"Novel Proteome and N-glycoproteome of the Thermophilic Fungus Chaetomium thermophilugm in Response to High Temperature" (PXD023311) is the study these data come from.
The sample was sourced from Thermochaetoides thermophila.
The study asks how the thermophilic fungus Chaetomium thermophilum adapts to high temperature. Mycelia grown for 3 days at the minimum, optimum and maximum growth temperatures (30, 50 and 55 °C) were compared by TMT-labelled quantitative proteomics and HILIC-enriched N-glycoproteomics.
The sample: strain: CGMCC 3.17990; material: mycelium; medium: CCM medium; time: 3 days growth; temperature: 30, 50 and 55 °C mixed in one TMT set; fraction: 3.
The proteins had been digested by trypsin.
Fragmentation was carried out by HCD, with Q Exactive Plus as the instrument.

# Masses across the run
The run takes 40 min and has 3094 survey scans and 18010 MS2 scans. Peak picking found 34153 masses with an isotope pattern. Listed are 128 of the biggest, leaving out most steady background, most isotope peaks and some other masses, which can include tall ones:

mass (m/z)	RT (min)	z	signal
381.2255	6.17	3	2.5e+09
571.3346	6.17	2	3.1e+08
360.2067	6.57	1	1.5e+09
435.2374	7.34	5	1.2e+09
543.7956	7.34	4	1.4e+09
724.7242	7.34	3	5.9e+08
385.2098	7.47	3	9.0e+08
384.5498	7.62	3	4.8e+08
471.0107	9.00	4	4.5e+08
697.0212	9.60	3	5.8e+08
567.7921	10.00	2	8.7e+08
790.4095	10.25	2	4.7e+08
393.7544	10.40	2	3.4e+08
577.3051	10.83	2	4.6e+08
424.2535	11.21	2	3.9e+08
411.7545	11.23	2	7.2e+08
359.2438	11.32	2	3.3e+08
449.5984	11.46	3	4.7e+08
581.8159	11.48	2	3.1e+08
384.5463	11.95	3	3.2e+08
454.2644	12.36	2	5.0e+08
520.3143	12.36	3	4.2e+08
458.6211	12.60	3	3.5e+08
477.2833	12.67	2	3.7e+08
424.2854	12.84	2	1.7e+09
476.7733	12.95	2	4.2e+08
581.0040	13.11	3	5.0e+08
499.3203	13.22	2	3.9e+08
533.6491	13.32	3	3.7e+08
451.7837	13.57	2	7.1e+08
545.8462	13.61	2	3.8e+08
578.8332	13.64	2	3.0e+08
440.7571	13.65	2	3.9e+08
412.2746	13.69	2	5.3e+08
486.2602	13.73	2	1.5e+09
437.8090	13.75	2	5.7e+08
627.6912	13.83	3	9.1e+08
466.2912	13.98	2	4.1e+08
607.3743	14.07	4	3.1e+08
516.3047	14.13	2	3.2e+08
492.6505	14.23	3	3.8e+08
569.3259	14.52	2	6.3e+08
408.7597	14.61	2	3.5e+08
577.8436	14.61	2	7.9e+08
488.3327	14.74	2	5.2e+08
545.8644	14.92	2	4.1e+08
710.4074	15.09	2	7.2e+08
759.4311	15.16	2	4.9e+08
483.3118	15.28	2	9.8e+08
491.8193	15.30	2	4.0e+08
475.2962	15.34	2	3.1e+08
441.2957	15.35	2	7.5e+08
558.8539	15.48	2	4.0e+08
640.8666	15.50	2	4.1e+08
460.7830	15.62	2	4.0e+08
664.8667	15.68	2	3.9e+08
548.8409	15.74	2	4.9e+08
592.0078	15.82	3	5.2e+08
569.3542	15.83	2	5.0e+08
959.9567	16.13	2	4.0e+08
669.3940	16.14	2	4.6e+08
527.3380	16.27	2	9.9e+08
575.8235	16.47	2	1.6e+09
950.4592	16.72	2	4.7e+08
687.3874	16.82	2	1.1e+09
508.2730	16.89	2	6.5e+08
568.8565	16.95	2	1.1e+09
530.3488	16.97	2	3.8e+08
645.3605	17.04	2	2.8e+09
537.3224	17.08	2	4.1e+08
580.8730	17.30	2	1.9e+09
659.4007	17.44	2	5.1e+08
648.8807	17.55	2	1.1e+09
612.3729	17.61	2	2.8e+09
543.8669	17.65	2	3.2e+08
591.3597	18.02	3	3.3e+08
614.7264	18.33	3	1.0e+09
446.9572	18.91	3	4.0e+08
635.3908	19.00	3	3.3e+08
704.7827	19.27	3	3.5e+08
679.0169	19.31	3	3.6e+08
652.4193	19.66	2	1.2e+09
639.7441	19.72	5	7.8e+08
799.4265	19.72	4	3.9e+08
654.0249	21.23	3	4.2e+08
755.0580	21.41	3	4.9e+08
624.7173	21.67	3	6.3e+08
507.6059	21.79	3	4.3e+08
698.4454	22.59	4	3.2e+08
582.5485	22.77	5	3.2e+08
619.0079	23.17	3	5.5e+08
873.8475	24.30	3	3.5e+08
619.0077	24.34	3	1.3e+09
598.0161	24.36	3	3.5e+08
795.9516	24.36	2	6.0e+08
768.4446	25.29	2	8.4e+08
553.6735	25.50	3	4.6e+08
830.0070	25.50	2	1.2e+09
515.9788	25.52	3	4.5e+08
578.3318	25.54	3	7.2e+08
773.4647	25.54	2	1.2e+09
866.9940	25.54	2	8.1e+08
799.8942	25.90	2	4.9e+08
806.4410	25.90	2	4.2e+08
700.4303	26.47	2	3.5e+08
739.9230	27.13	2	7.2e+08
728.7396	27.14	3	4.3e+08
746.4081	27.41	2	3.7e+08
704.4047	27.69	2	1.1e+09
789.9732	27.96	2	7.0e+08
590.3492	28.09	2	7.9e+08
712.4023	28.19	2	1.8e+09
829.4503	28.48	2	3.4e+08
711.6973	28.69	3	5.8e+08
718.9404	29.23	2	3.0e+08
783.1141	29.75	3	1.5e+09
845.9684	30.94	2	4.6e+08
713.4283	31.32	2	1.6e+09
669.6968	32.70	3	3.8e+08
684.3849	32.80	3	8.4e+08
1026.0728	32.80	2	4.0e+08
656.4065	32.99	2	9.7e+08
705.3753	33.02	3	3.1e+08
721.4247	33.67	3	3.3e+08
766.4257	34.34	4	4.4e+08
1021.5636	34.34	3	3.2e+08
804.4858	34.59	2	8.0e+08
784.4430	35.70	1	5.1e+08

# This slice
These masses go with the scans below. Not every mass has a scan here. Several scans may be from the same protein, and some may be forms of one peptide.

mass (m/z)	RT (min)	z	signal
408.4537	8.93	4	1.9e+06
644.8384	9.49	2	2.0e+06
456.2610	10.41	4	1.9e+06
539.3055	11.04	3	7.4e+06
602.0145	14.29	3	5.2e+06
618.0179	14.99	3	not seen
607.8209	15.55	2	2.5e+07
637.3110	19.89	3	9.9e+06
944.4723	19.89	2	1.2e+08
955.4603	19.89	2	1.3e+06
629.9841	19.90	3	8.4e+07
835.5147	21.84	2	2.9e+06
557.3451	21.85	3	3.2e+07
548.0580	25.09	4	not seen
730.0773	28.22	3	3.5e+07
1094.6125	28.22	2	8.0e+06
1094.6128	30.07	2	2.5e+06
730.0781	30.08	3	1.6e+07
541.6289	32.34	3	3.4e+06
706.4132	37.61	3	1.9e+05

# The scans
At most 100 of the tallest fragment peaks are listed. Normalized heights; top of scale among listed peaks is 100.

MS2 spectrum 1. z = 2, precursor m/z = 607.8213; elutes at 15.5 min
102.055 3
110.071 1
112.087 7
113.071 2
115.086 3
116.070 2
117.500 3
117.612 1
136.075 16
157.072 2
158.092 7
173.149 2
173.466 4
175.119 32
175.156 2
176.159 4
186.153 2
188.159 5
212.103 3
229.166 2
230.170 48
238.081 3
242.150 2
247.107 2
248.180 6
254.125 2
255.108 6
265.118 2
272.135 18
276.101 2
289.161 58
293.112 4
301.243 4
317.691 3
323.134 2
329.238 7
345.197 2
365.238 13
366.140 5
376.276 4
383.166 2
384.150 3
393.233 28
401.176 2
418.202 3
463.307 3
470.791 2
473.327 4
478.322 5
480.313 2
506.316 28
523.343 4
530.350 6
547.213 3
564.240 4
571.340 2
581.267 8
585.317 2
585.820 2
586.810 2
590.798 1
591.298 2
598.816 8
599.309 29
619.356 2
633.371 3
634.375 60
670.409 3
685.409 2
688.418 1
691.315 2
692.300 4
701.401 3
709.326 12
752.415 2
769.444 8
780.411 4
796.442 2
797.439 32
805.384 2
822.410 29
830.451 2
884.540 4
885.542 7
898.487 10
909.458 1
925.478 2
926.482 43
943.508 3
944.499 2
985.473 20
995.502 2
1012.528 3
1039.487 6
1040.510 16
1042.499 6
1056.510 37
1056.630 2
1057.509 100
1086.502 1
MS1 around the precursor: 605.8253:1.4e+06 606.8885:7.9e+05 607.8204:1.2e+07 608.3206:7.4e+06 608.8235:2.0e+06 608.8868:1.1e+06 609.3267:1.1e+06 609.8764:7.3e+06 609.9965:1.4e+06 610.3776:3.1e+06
Peak annotations: 634.375 = b3 | 289.161 = y2 | 230.170 = cleaved tag | 926.482 = b5 | 175.119 = y1 | 797.439 = b4 | 599.309 = precursor-NH3²⁺ | 822.410 = y6 | 506.316 = b2 | 393.233 = b1 | 272.135 = y2-NH3 | 136.075 = immonium Y | 365.238 = a1 | 709.326 = y5 | 898.487 = a5 | 769.444 = a4 | 581.267 = y4 | 598.816 = precursor-H2O²⁺ | 158.092 = y1-NH3 | 112.087 = immonium R-NH3 | 478.322 = a2 | 780.411 = b4-NH3 | 293.112 = int. YE | 564.240 = y4-NH3 | 692.300 = y5-NH3 | 418.202 = y3 | 102.055 = immonium E | 242.150 = int. LQ | 401.176 = y3-NH3 | 805.384 = y6-NH3 | 691.315 = y5-H2O | 265.118 = int. YE-CO | 909.458 = b5-NH3
Candidate: (tmt)-YLQYENR - confident

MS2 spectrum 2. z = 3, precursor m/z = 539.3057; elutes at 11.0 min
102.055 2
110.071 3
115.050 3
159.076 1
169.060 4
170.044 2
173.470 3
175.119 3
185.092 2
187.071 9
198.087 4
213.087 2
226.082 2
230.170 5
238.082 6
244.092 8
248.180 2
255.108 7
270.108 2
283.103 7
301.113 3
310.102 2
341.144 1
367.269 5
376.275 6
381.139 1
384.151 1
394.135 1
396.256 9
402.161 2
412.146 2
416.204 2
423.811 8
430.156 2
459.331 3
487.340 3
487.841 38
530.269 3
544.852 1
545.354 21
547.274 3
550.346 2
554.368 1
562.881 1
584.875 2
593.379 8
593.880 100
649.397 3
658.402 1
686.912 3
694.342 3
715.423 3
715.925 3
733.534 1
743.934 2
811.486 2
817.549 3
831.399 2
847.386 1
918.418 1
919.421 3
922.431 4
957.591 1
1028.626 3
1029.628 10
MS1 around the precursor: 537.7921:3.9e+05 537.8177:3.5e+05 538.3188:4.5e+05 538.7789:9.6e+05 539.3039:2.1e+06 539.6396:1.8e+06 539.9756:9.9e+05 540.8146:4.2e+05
Peak annotations: 593.880 = y7²⁺ | 487.841 = y5²⁺ | 545.354 = y6²⁺ | 187.071 = b2 | 244.092 = b3 | 423.811 = y3²⁺ | 283.103 = b4-H2O | 376.275 = y1 | 230.170 = cleaved tag | 367.269 = y2²⁺ | 169.060 = b2-H2O | 459.331 = y4²⁺ | 301.113 = b4 | 715.925 = y10²⁺ 13C | 715.423 = y10²⁺ | 649.397 = y8-H2O²⁺ | 686.912 = y9²⁺ | 115.050 = int. GG | 412.146 = b5-H2O | 584.875 = y7-H2O²⁺ | 226.082 = b3-H2O | 102.055 = a1 | 430.156 = b5 | 743.934 = y11²⁺ | 402.161 = a5 | 185.092 = int. PD-CO | 213.087 = int. PD | 270.108 = int. PDG | 811.486 = int. PDGALK(tmt) | 341.144 = int. GGEP | 159.076 = a2 | 658.402 = y8²⁺ | 733.534 = y2
Candidate: EGGGEPDGALK(tmt)K(tmt) - confident

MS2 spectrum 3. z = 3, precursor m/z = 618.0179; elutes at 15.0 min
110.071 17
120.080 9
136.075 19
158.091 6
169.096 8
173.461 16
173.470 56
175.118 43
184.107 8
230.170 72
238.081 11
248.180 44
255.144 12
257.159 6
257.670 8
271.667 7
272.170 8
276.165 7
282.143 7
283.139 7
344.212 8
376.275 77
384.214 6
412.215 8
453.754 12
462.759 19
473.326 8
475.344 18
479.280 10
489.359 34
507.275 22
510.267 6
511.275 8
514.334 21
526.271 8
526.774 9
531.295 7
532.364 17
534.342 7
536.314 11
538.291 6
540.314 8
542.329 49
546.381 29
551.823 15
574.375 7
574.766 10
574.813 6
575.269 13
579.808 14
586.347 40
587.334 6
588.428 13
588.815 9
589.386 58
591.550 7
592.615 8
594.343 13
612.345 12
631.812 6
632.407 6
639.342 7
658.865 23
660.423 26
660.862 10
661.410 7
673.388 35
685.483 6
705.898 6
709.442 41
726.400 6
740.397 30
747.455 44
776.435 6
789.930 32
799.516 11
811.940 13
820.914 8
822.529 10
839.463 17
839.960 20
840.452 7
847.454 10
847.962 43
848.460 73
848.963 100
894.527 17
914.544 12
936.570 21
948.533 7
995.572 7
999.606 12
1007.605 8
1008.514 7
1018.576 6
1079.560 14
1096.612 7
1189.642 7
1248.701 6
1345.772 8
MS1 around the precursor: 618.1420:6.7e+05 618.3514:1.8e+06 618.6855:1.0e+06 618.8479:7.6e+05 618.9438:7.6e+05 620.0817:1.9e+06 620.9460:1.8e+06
Peak annotations: 230.170 = cleaved tag | 175.118 = y1 | 673.388 = y9²⁺ | 789.930 = b10²⁺ | 740.397 = b9²⁺ | 658.865 = b8²⁺ | 507.275 = b3 | 839.960 = b11²⁺ 13C | 136.075 = immonium Y | 839.463 = b11²⁺ | 594.343 = b7²⁺ | 612.345 = precursor-NH3³⁺ | 536.314 = y4 | 479.280 = a3 | 344.212 = b2 | 1345.772 = y9 | 257.159 = y2-NH3 | 158.091 = y1-NH3 | 1248.701 = y8
Candidate: (tmt)-GGYPPK(tmt)EEYVVR - confident

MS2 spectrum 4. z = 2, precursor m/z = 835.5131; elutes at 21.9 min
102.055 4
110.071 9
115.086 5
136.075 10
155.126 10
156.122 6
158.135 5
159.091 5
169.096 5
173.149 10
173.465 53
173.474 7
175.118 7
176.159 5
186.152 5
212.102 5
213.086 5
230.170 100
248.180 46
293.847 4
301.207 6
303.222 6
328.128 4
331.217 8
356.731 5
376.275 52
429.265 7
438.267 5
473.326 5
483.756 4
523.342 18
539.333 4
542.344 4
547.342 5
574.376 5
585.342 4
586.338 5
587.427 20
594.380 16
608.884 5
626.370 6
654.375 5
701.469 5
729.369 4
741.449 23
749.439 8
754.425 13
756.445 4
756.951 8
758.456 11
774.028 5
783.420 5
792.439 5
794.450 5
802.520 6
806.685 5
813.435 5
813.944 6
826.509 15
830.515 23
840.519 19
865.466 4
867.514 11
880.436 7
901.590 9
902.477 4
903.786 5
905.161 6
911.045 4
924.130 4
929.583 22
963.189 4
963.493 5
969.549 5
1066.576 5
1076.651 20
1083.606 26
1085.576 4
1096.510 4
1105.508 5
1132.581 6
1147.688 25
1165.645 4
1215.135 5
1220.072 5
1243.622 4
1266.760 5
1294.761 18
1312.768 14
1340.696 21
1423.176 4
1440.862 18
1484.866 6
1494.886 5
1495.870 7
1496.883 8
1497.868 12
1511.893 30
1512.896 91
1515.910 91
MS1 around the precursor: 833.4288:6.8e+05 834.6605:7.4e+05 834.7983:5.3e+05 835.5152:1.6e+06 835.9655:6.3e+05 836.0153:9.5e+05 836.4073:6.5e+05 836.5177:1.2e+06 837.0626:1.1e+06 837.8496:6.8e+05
Peak annotations: 230.170 = cleaved tag | 376.275 = y1 | 1083.606 = y7 | 1147.688 = b6 | 830.515 = b3 | 741.449 = y4 | 929.583 = b4 | 587.427 = b1 | 1076.651 = b5 | 840.519 = y5 | 1294.761 = b7 | 523.342 = y2 | 594.380 = y3 | 826.509 = precursor-H2O²⁺ | 901.590 = a4 | 802.520 = a3 | 701.469 = b2 | 1066.576 = y7-NH3 | 969.549 = y6 | 1266.760 = a7 | 102.055 = immonium E
Candidate: (tmt)-K(tmt)NEVFAFK(tmt) - confident

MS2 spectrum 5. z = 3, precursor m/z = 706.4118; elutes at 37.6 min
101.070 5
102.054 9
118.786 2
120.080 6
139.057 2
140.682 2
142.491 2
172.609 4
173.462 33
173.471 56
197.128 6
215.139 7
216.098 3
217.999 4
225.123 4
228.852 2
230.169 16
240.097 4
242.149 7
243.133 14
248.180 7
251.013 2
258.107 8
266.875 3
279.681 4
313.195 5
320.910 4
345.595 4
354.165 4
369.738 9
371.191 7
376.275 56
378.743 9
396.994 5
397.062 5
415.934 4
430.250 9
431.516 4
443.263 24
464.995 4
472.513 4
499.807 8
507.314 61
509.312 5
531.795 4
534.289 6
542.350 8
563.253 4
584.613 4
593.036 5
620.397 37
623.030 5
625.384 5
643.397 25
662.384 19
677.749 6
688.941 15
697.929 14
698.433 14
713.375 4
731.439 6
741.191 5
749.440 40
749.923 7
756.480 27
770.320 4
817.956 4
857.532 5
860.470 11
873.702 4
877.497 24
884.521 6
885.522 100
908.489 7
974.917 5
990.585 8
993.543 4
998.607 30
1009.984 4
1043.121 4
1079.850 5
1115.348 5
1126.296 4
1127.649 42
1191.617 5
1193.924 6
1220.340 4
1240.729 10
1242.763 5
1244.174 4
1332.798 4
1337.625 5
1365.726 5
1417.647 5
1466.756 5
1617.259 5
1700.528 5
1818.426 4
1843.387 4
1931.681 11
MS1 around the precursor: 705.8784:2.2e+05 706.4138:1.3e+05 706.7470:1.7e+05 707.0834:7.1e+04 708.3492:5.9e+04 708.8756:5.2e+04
Peak annotations: 885.522 = b6 | 507.314 = y2 | 376.275 = y1 | 1127.649 = b8 | 749.440 = y4 | 620.397 = y3 | 998.607 = b7 | 756.480 = b5 | 643.397 = b4 | 877.497 = y5 | 230.169 = cleaved tag | 243.133 = int. LE | 860.470 = y5-NH3 | 1240.729 = b9 | 102.054 = immonium E | 430.250 = y5-H2O²⁺ | 258.107 = int. QE | 990.585 = y6 | 542.350 = b3 | 242.149 = int. IQ | 371.191 = int. ELQ | 215.139 = int. TL | 197.128 = int. TL-H2O | 857.532 = a6 | 101.070 = immonium Q | 625.384 = b4-H2O | 225.123 = int. LE-H2O | 240.097 = int. QE-H2O
Candidate: (tmt)-AIQTLELELQEIMK(tmt) - confident

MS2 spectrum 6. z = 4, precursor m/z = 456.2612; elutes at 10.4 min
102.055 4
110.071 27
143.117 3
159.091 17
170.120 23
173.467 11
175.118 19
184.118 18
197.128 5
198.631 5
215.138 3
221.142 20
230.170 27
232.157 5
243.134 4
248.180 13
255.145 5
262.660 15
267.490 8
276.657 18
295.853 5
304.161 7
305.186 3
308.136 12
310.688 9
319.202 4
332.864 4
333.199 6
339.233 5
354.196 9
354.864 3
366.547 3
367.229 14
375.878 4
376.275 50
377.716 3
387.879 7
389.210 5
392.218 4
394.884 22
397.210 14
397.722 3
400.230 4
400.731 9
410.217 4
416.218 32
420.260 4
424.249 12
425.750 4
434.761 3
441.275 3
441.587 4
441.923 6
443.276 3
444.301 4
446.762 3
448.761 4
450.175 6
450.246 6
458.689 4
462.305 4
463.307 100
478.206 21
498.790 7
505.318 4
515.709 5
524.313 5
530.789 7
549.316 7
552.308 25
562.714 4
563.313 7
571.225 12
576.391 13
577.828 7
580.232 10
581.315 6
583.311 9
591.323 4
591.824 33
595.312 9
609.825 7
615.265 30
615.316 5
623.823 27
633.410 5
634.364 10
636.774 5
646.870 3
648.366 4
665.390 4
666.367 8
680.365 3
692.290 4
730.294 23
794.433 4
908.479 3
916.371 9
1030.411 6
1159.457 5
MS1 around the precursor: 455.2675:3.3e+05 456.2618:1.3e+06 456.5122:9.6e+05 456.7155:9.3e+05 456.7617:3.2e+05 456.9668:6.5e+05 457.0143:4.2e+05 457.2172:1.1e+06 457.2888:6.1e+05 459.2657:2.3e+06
Peak annotations: 463.307 = y2 | 376.275 = y1 | 416.218 = b8³⁺ | 623.823 = b8²⁺ | 230.170 = cleaved tag | 397.210 = b7³⁺ | 576.391 = y3 | 354.196 = b6³⁺ | 400.731 = b4²⁺ | 595.312 = b7²⁺ | 267.490 = b4³⁺ | 530.789 = b6²⁺ | 633.410 = y4 | 232.157 = y2²⁺ | 102.055 = immonium E | 448.761 = b5-NH3²⁺ | 392.218 = b4-NH3²⁺ | 680.365 = b9²⁺ | 305.186 = b5³⁺
Candidate: (tmt)-RREEIM(ox)EGLSK(tmt) - likely

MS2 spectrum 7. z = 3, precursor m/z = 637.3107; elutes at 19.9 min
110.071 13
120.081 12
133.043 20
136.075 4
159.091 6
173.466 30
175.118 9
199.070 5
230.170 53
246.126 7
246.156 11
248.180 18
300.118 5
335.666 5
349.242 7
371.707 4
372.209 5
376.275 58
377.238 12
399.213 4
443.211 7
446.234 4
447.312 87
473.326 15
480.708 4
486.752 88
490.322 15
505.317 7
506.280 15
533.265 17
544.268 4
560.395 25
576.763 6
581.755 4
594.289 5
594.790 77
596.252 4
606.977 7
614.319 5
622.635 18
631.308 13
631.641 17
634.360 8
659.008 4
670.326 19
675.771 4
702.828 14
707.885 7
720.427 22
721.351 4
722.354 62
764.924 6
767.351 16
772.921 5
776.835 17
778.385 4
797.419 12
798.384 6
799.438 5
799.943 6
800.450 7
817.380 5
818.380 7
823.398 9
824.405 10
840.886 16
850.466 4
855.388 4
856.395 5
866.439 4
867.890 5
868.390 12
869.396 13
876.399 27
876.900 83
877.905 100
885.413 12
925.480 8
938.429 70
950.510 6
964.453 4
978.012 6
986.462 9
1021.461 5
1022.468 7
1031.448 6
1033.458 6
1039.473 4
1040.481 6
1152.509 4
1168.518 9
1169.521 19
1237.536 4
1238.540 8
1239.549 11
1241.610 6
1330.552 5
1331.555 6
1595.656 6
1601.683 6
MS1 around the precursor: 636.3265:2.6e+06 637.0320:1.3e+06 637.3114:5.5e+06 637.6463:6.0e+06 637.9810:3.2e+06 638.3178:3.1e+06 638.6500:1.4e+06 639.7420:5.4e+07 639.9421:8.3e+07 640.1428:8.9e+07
Peak annotations: 486.752 = y6²⁺ | 447.312 = y2 | 594.790 = y8²⁺ | 938.429 = b6 | 722.354 = b4 | 376.275 = y1 | 230.170 = cleaved tag | 560.395 = y3 | 720.427 = y4 | 133.043 = immonium C(cam) | 631.641 = precursor-NH3³⁺ | 767.351 = y11²⁺ | 506.280 = b2 | 702.828 = y10²⁺ | 631.308 = precursor-H2O³⁺ | 377.238 = b1 | 120.081 = immonium F | 823.398 = b5 | 349.242 = a1 | 1021.461 = b7-H2O | 1039.473 = b7 | 544.268 = y7²⁺
Candidate: (tmt)-FETDTDTEC(cam)IAK(tmt) with a sodium ion in place of a proton (+21.982 Da) (unlocalised) - probable

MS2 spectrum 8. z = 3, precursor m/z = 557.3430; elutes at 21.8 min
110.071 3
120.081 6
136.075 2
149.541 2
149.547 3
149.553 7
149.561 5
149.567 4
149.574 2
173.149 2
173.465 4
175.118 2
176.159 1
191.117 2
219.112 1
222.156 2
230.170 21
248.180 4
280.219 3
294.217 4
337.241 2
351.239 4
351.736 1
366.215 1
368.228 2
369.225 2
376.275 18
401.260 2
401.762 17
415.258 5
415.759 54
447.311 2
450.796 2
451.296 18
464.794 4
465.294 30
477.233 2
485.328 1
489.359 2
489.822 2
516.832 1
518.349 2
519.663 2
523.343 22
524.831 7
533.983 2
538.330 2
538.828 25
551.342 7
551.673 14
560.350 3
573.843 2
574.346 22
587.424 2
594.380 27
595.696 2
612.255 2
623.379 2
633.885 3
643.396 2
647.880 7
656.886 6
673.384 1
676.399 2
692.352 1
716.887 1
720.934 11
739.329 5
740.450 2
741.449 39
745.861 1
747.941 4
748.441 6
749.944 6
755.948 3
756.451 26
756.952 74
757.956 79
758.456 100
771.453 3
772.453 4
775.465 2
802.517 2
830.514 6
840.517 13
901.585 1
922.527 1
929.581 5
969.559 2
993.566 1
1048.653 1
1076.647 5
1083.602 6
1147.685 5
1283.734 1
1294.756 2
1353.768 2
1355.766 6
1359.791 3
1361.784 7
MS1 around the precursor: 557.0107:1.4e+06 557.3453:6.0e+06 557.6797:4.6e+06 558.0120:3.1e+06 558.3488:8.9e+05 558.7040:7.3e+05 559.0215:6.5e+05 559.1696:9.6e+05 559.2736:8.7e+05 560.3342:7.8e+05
Same neutral mass as scan 4, in a different charge state and at about the same time. Recurring here: scan 4's b7, y1, y2, y3, y4, y5, y6 and y7.
Peak annotations: 415.759 = b3²⁺ | 741.449 = y4 | 465.294 = b4²⁺ | 594.380 = y3 | 538.828 = b5²⁺ | 574.346 = b6²⁺ | 523.343 = y2 | 230.170 = cleaved tag | 376.275 = y1 | 551.673 = precursor-NH3³⁺ | 840.517 = y5 | 551.342 = precursor-H2O³⁺ | 647.880 = b7²⁺ | 830.514 = b3 | 120.081 = immonium F | 1083.602 = y7 | 929.581 = b4 | 1147.685 = b6 | 1076.647 = b5 | 351.239 = b2²⁺ | 294.217 = b1²⁺ | 969.559 = y6 | 587.424 = b1 | 1294.756 = b7 | 802.517 = a3 | 901.585 = a4 | 1048.653 = a5
Candidate: (tmt)-K(tmt)NEVFAFK(tmt) - confident

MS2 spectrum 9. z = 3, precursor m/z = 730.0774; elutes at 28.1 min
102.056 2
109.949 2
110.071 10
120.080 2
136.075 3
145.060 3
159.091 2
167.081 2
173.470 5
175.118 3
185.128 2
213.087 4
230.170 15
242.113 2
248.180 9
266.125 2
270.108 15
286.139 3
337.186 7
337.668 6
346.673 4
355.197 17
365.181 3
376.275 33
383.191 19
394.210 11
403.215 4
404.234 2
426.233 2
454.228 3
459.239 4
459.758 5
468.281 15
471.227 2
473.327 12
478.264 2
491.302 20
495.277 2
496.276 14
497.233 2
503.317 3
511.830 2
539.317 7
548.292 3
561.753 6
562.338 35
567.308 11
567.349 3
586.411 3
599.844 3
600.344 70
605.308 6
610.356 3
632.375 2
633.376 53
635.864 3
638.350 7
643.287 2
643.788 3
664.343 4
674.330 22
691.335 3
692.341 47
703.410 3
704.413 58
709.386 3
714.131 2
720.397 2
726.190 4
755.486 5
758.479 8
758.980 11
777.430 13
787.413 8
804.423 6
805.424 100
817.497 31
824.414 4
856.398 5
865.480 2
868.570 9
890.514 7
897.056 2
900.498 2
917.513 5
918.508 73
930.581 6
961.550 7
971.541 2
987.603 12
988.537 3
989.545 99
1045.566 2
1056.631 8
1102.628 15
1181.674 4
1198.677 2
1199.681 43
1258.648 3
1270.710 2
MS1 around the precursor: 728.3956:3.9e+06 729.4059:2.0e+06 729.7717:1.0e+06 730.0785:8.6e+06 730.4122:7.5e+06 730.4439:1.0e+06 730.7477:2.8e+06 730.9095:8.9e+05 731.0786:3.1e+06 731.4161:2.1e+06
Peak annotations: 805.424 = b7 | 989.545 = b9 | 918.508 = b8 | 600.344 = y10²⁺ | 704.413 = y5 | 633.376 = y4 | 692.341 = b6 | 1199.681 = y10 | 562.338 = y3 | 376.275 = y1 | 817.497 = y6 | 674.330 = b6-H2O | 491.302 = y2 | 383.191 = int. PN(deam)GL | 230.170 = cleaved tag | 270.108 = int. PN(deam)G | 1102.628 = y9 | 496.276 = int. PN(deam)GLL | 777.430 = a7 | 987.603 = y8 | 787.413 = b7-H2O | 890.514 = a8 | 961.550 = a9 | 605.308 = b5 | 930.581 = y7 | 213.087 = int. PN(deam) | 1181.674 = y10-H2O | 664.343 = a6 | 635.864 = y11²⁺ | 286.139 = int. N(deam)GL | 145.060 = int. SG | 1258.648 = b12 | 548.292 = b4 | 404.234 = b2 | 971.541 = b9-H2O | 185.128 = int. LA | 900.498 = b8-H2O | 1270.710 = y11
Candidate: (tmt)-SSGSGSLLAPN(deam)GLLAAADK(tmt) - confident

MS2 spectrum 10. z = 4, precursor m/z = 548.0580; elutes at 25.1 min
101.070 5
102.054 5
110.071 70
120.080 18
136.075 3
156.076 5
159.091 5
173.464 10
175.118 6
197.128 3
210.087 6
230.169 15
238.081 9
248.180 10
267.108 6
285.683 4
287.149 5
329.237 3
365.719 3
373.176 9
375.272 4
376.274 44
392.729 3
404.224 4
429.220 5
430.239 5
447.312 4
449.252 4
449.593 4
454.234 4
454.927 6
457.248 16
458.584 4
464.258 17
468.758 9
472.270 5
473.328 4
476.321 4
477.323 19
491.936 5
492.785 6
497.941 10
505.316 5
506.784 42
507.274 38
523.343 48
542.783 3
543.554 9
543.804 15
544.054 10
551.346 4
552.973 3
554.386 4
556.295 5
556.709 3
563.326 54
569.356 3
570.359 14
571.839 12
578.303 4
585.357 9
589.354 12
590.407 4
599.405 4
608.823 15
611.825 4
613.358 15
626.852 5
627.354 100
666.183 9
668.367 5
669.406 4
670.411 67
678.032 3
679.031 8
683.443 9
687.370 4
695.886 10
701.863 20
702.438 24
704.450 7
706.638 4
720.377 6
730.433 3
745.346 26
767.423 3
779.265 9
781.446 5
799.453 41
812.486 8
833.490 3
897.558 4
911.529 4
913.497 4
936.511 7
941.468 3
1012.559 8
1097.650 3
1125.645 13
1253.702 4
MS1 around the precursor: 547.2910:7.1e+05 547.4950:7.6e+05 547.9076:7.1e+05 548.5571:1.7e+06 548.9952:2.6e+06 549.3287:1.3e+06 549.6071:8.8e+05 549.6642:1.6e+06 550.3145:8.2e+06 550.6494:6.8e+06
Peak annotations: 627.354 = b9²⁺ | 110.071 = immonium H | 670.411 = y3 | 563.326 = b8²⁺ | 523.343 = y2 | 376.274 = y1 | 506.784 = b7²⁺ | 799.453 = y4 | 507.274 = b11³⁺ | 120.080 = immonium F | 464.258 = b10³⁺ | 457.248 = b6²⁺ | 230.169 = cleaved tag | 543.804 = precursor-NH3⁴⁺ | 1125.645 = b8 | 544.054 = precursor-NH3⁴⁺ 13C | 695.886 = b10²⁺ | 543.554 = precursor-H2O⁴⁺ | 468.758 = y5²⁺ | 1012.559 = b7 | 936.511 = y5 | 267.108 = int. HE | 556.295 = b12³⁺ | 781.446 = y4-H2O | 101.070 = immonium Q | 102.054 = immonium E | 913.497 = b6 | 1253.702 = b9 | 687.370 = b10-NH3²⁺ | 1097.650 = a8 | 392.729 = b5²⁺ | 767.423 = b5-NH3
Candidate: (tmt)-RPTAEEVLQHEFFK(tmt) - confident

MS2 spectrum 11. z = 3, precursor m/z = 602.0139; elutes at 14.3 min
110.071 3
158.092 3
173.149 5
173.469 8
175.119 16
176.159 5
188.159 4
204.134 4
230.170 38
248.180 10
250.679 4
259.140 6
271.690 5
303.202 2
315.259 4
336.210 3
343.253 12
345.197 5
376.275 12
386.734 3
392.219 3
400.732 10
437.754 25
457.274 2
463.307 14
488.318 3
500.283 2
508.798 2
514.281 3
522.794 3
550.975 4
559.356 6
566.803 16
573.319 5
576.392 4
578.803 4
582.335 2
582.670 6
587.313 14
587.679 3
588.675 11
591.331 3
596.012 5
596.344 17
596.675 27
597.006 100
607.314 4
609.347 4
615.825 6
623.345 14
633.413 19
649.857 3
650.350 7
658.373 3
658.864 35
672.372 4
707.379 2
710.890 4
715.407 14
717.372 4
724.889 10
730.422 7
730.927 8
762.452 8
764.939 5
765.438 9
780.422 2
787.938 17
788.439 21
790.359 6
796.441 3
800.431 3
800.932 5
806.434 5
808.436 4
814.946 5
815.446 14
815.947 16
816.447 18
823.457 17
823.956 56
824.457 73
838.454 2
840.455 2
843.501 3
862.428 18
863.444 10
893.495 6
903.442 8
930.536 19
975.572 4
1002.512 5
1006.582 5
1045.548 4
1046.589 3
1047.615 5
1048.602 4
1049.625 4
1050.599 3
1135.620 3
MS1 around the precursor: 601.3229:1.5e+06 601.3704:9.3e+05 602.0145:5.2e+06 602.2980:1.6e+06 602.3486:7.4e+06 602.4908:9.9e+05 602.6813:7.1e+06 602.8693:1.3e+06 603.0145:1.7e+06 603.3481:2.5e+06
Peak annotations: 230.170 = cleaved tag | 658.864 = b8²⁺ | 596.675 = precursor-NH3³⁺ 13C | 437.754 = b3²⁺ | 930.536 = y9 | 596.344 = precursor-NH3³⁺ | 566.803 = b6²⁺ | 175.119 = y1 | 715.407 = b9²⁺ | 623.345 = b7²⁺ | 765.438 = b10²⁺ 13C | 730.927 = y11²⁺ 13C | 730.422 = y11²⁺ | 650.350 = b8-NH3²⁺ | 259.140 = y2-NH3 | 559.356 = y5 | 345.197 = b1 | 596.012 = precursor-H2O³⁺ | 764.939 = b10²⁺ | 488.318 = y4 | 843.501 = y8 | 649.857 = b8-H2O²⁺ | 158.092 = y1-NH3
Candidate: (tmt)-DK(tmt)D(cam)SGNLAIVTR - likely

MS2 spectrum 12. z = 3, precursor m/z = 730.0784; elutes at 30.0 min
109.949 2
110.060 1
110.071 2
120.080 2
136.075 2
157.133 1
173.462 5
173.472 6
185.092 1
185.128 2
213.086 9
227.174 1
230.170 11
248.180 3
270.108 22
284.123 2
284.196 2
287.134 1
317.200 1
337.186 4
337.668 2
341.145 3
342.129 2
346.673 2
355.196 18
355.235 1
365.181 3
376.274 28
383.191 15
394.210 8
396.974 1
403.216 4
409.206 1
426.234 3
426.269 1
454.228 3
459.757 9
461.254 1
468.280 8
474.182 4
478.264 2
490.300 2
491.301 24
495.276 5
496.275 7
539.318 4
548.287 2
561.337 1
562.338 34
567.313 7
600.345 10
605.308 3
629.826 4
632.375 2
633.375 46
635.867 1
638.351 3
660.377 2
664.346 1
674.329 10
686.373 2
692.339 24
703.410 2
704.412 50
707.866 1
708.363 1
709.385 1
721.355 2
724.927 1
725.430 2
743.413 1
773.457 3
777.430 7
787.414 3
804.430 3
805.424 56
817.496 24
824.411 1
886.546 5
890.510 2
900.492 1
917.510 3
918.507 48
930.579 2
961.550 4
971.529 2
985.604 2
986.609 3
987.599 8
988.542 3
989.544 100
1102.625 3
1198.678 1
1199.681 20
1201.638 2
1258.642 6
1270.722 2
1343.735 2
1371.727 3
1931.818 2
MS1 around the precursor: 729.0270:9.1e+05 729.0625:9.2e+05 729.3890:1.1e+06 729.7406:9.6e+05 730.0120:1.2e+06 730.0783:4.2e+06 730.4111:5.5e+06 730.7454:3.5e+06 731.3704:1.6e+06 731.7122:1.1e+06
Same precursor as scan 9, but 2 min later. Recurring here: scan 9's y6, y7, y8, y9, y10, y10²⁺, y11 and y11²⁺.
Peak annotations: 989.544 = b9 | 805.424 = b7 | 704.412 = y5 | 918.507 = b8 | 633.375 = y4 | 562.338 = y3 | 376.274 = y1 | 817.496 = y6 | 491.301 = y2 | 692.339 = b6 | 270.108 = int. PN(deam)G | 1199.681 = y10 | 383.191 = int. PN(deam)GL | 230.170 = cleaved tag | 674.329 = b6-H2O | 600.345 = y10²⁺ | 213.086 = int. PN(deam) | 987.599 = y8 | 496.275 = int. PN(deam)GLL | 777.430 = a7 | 567.313 = int. PN(deam)GLLA | 1258.642 = b12 | 961.550 = a9 | 787.414 = b7-H2O | 1371.727 = b13 | 341.145 = int. APN(deam)G | 1102.625 = y9 | 605.308 = b5 | 930.579 = y7 | 284.123 = int. APN(deam) | 548.287 = b4 | 185.128 = int. LA | 890.510 = a8 | 1343.735 = a13 | 284.196 = int. GLL | 971.529 = b9-H2O | 1270.722 = y11 | 157.133 = int. LA-CO | 461.254 = b3 | 185.092 = int. PN(deam)-CO | 355.235 = int. GLLA | 317.200 = b1 | 664.346 = a6 | 900.492 = b8-H2O | 227.174 = int. LL | 635.867 = y11²⁺
Candidate: (tmt)-SSGSGSLLAPN(deam)GLLAAADK(tmt) - confident

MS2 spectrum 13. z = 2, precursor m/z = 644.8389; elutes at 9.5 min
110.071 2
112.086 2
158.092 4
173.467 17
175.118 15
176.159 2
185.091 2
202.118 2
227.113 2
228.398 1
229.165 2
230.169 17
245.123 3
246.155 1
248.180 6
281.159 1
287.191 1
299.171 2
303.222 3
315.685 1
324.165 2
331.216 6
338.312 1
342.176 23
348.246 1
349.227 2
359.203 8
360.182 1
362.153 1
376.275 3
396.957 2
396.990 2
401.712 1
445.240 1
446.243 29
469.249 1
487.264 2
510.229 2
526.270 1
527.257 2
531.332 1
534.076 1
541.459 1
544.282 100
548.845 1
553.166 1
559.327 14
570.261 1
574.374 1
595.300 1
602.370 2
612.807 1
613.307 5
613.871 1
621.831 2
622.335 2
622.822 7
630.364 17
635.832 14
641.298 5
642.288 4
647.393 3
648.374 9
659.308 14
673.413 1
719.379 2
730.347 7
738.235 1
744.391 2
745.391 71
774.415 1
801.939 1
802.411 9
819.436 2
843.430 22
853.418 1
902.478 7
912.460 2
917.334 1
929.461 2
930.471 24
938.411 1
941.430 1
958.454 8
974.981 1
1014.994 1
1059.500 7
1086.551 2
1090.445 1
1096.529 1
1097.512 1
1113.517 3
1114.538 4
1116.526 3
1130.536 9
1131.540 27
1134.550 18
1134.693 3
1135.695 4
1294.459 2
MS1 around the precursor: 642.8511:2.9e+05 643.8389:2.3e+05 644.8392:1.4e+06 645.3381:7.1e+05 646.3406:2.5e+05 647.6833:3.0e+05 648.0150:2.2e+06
Peak annotations: 544.282 = y5 | 745.391 = b5 | 446.243 = b2 | 930.471 = b7 | 342.176 = y3-NH3 | 843.430 = y8 | 630.364 = b4 | 230.169 = cleaved tag | 175.118 = y1 | 635.832 = precursor-H2O²⁺ | 559.327 = b3 | 659.308 = y6 | 802.411 = b6 | 958.454 = y9 | 359.203 = y3 | 730.347 = y7 | 902.478 = a7 | 331.216 = b1 | 641.298 = y6-H2O | 158.092 = y1-NH3 | 642.288 = y6-NH3 | 303.222 = a1 | 245.123 = y2-NH3 | 912.460 = b7-H2O | 112.086 = immonium R-NH3 | 602.370 = a4 | 185.091 = int. PS | 527.257 = y5-NH3 | 487.264 = y4 | 469.249 = y4-H2O | 774.415 = a6 | 526.270 = y5-H2O | 531.332 = a3 | 941.430 = y9-NH3
Candidate: (tmt)-TDLAN(deam)GQPSR - confident

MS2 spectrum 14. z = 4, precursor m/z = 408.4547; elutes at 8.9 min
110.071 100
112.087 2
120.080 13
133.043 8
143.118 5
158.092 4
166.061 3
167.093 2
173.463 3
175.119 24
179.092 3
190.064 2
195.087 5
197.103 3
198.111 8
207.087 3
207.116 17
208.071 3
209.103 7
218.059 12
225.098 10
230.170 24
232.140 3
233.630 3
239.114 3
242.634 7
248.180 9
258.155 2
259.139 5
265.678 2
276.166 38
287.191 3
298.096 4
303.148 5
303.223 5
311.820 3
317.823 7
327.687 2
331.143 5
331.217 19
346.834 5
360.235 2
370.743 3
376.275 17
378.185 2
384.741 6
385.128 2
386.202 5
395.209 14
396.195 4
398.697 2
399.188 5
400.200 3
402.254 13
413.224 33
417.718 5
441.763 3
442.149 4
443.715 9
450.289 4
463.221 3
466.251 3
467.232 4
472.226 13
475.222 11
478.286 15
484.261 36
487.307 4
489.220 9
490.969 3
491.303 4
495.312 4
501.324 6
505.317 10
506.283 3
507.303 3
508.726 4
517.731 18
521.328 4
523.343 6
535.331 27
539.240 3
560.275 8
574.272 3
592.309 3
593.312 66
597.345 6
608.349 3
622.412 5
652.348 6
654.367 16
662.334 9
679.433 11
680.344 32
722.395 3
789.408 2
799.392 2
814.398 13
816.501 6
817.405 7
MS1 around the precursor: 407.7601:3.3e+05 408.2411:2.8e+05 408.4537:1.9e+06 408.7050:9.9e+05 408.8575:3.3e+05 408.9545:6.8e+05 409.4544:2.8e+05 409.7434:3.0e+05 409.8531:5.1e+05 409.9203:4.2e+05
Peak annotations: 110.071 = immonium H | 593.312 = b3 | 276.166 = y2 | 484.261 = y4 | 413.224 = y3 | 680.344 = b4 | 230.170 = cleaved tag | 175.119 = y1 | 331.217 = b1 | 517.731 = b7²⁺ | 207.116 = y3²⁺ | 654.367 = y6 | 478.286 = b2 | 395.209 = y3-H2O | 120.080 = immonium F | 814.398 = y7 | 218.059 = int. C(cam)G | 225.098 = int. SH | 662.334 = b4-H2O | 489.220 = b6²⁺ | 133.043 = immonium C(cam) | 198.111 = y3-H2O²⁺ | 817.405 = b5 | 317.823 = y8³⁺ | 209.103 = int. AH | 242.634 = y4²⁺ | 597.345 = y5 | 652.348 = a4 | 346.834 = y9³⁺ | 303.223 = a1 | 259.139 = y2-NH3 | 331.143 = int. C(cam)GI | 399.188 = y7-NH3²⁺ | 442.149 = int. SHC(cam)G | 450.289 = a2 | 467.232 = y4-NH3 | 396.195 = y3-NH3 | 158.092 = y1-NH3 | 508.726 = b7-H2O²⁺ | 298.096 = int. HC(cam) | 466.251 = y4-H2O | 197.103 = int. SH-CO | 400.200 = b5-H2O²⁺ | 233.630 = y4-H2O²⁺ | 239.114 = int. HT | 574.272 = b8²⁺ | 207.087 = int. SH-H2O | 258.155 = y2-H2O | 789.408 = a5 | 327.687 = y6²⁺ | 799.392 = b5-H2O | 385.128 = int. SHC(cam) | 112.087 = immonium R-NH3 | 398.697 = y7-H2O²⁺ | 190.064 = int. C(cam)G-CO
Candidate: (tmt)-TFDSHC(cam)GIAHTR - confident

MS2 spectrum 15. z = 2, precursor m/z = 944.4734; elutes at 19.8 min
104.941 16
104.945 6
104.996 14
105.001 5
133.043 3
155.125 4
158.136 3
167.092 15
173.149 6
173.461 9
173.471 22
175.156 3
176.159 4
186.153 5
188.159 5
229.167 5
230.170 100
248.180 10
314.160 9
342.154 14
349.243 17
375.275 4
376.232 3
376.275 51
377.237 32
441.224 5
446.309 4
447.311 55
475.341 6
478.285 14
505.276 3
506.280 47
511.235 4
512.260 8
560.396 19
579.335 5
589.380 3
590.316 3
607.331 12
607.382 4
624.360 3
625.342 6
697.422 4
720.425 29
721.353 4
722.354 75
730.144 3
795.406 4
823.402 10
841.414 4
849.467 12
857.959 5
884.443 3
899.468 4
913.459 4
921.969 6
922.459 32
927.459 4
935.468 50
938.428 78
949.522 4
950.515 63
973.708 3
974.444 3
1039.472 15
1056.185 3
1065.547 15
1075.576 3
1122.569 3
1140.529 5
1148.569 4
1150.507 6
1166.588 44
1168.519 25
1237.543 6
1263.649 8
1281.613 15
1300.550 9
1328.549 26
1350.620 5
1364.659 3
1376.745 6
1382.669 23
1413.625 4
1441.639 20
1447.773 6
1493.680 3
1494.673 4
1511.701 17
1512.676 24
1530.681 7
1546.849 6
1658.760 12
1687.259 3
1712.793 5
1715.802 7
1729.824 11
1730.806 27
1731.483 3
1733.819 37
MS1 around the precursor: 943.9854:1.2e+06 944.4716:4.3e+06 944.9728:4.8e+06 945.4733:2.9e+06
Relative to scan 7, the neutral mass is about 21.98 Da lighter. Shared peaks include that scan's b4, b5, b6, b7, y1, y2, y3 and y4.
Peak annotations: 230.170 = cleaved tag | 938.428 = b6 | 722.354 = b4 | 950.515 = y6 | 447.311 = y2 | 376.275 = y1 | 935.468 = precursor-H2O²⁺ | 506.280 = b2 | 1166.588 = y8 | 377.237 = b1 | 720.425 = y4 | 1328.549 = b9 | 1168.519 = b8 | 1512.676 = b11 | 1382.669 = y10 | 1441.639 = b10 | 560.396 = y3 | 1511.701 = y11 | 349.243 = a1 | 1065.547 = y7 | 1281.613 = y9 | 1039.472 = b7 | 478.285 = a2 | 607.331 = b3 | 849.467 = y5 | 823.402 = b5 | 1300.550 = a9 | 1150.507 = b8-H2O | 1140.529 = a8 | 579.335 = a3 | 795.406 = a5 | 1148.569 = y8-H2O | 1364.659 = y10-H2O | 133.043 = immonium C(cam)
Candidate: (tmt)-FETDTDTEC(cam)IAK(tmt) - confident

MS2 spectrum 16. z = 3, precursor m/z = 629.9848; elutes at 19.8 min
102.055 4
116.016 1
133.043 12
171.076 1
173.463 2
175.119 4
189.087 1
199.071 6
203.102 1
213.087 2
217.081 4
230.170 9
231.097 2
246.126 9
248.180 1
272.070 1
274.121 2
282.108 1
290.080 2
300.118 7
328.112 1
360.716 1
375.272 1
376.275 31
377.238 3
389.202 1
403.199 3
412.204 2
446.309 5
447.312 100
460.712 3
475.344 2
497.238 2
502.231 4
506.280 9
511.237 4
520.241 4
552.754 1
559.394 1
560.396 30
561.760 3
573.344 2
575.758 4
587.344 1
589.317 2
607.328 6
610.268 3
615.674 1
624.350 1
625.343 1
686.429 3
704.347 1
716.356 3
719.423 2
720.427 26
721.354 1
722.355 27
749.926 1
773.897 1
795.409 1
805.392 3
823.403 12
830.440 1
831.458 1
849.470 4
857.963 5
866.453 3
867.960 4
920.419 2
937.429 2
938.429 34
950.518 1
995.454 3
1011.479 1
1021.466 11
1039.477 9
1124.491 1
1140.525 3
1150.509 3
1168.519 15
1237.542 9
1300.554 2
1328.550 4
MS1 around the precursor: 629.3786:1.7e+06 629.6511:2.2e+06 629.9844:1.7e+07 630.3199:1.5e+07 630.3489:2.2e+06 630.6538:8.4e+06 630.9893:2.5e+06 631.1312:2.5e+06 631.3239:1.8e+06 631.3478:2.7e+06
The same neutral mass as scan 15, at another charge and at about the same time. The peaks in common include that scan's b8, b9, y1, y2, y3, y4, y5 and y6.
Peak annotations: 447.312 = y2 | 938.429 = b6 | 376.275 = y1 | 560.396 = y3 | 722.355 = b4 | 720.427 = y4 | 1168.519 = b8 | 823.403 = b5 | 133.043 = immonium C(cam) | 1021.466 = b7-H2O | 246.126 = int. C(cam)I-CO | 1039.477 = b7 | 230.170 = cleaved tag | 506.280 = b2 | 607.328 = b3 | 199.071 = int. TD-H2O | 849.470 = y5 | 102.055 = immonium E | 1328.550 = b9 | 217.081 = int. TD | 1150.509 = b8-H2O | 1140.525 = a8 | 805.392 = b5-H2O | 377.238 = b1 | 231.097 = int. ET | 920.419 = b6-H2O | 274.121 = int. C(cam)I | 213.087 = int. ET-H2O | 290.080 = int. EC(cam) | 589.317 = b3-H2O | 1300.554 = a9 | 189.087 = int. TD-CO | 360.716 = y4²⁺ | 831.458 = y5-H2O | 795.409 = a5 | 1011.479 = a7 | 272.070 = int. EC(cam)-H2O | 704.347 = b4-H2O | 203.102 = int. ET-CO | 950.518 = y6
Candidate: (tmt)-FETDTDTEC(cam)IAK(tmt) - confident

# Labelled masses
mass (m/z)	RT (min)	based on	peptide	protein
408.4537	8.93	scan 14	(tmt)-TFDSHC(cam)GIAHTR	glutamine--fructose-6-phosphate transaminase (isomerizing) (G0RZP9)
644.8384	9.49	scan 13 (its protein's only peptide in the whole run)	(tmt)-TDLAN(deam)GQPSR	mevalonate kinase (G0SG90) (rests on one peptide)
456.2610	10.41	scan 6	(tmt)-RREEIM(ox)EGLSK(tmt) (uncertain)	glutamine--fructose-6-phosphate transaminase (isomerizing) (G0RZP9), if the peptide is right
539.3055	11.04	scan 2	EGGGEPDGALK(tmt)K(tmt)	Superoxide dismutase (G0S339)
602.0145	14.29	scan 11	(tmt)-DK(tmt)D(cam)SGNLAIVTR (uncertain)	Superoxide dismutase (G0S339), if the peptide is right
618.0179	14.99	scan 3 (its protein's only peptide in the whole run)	(tmt)-GGYPPK(tmt)EEYVVR	gamma-glutamylcyclotransferase (G0RYE2) (rests on one peptide)
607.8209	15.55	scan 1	(tmt)-YLQYENR	Superoxide dismutase (G0S339)
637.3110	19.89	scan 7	(tmt)-FETDTDTEC(cam)IAK(tmt) with a sodium ion in place of a proton (+21.982 Da) (unlocalised)	glutamine--fructose-6-phosphate transaminase (isomerizing) (G0RZP9)
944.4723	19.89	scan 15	(tmt)-FETDTDTEC(cam)IAK(tmt)	glutamine--fructose-6-phosphate transaminase (isomerizing) (G0RZP9)
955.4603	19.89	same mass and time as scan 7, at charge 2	(tmt)-FETDTDTEC(cam)IAK(tmt) and a sodium ion in place of a proton (+21.982 Da), position not fixed by the fragments	glutamine--fructose-6-phosphate transaminase (isomerizing) (G0RZP9)
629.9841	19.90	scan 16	(tmt)-FETDTDTEC(cam)IAK(tmt)	glutamine--fructose-6-phosphate transaminase (isomerizing) (G0RZP9)
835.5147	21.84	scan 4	(tmt)-K(tmt)NEVFAFK(tmt)	glutamine--fructose-6-phosphate transaminase (isomerizing) (G0RZP9)
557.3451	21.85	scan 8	(tmt)-K(tmt)NEVFAFK(tmt)	glutamine--fructose-6-phosphate transaminase (isomerizing) (G0RZP9)
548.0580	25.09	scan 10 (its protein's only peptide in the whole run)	(tmt)-RPTAEEVLQHEFFK(tmt)	cyclin-dependent kinase (G0SFI9) (rests on one peptide)
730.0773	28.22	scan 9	(tmt)-SSGSGSLLAPN(deam)GLLAAADK(tmt)	glutamine--fructose-6-phosphate transaminase (isomerizing) (G0RZP9)
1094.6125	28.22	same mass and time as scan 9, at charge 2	(tmt)-SSGSGSLLAPN(deam)GLLAAADK(tmt)	glutamine--fructose-6-phosphate transaminase (isomerizing) (G0RZP9)
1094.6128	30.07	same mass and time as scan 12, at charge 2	(tmt)-SSGSGSLLAPN(deam)GLLAAADK(tmt)	glutamine--fructose-6-phosphate transaminase (isomerizing) (G0RZP9)
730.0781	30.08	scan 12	(tmt)-SSGSGSLLAPN(deam)GLLAAADK(tmt)	glutamine--fructose-6-phosphate transaminase (isomerizing) (G0RZP9)
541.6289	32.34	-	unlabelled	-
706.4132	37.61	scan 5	(tmt)-AIQTLELELQEIMK(tmt)	glutamine--fructose-6-phosphate transaminase (isomerizing) (G0RZP9)

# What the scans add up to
- Scans 1 and 2: 2 peptides of Superoxide dismutase (CTHT_0019550, G0S339, Chaetomium thermophilum). These scans cover residues 117-128 and 197-203 of its 227 residues. Scan 11 may belong here too.
- Scans 4, 5, 7, 8, 9, 12, 14, 15 and 16: 5 peptides of glutamine--fructose-6-phosphate transaminase (isomerizing) (CTHT_0003740, G0RZP9, Chaetomium thermophilum). These scans cover residues 96-103, 125-136, 184-195, 286-304 and 375-388 of its 752 residues. Scan 6 may belong here too.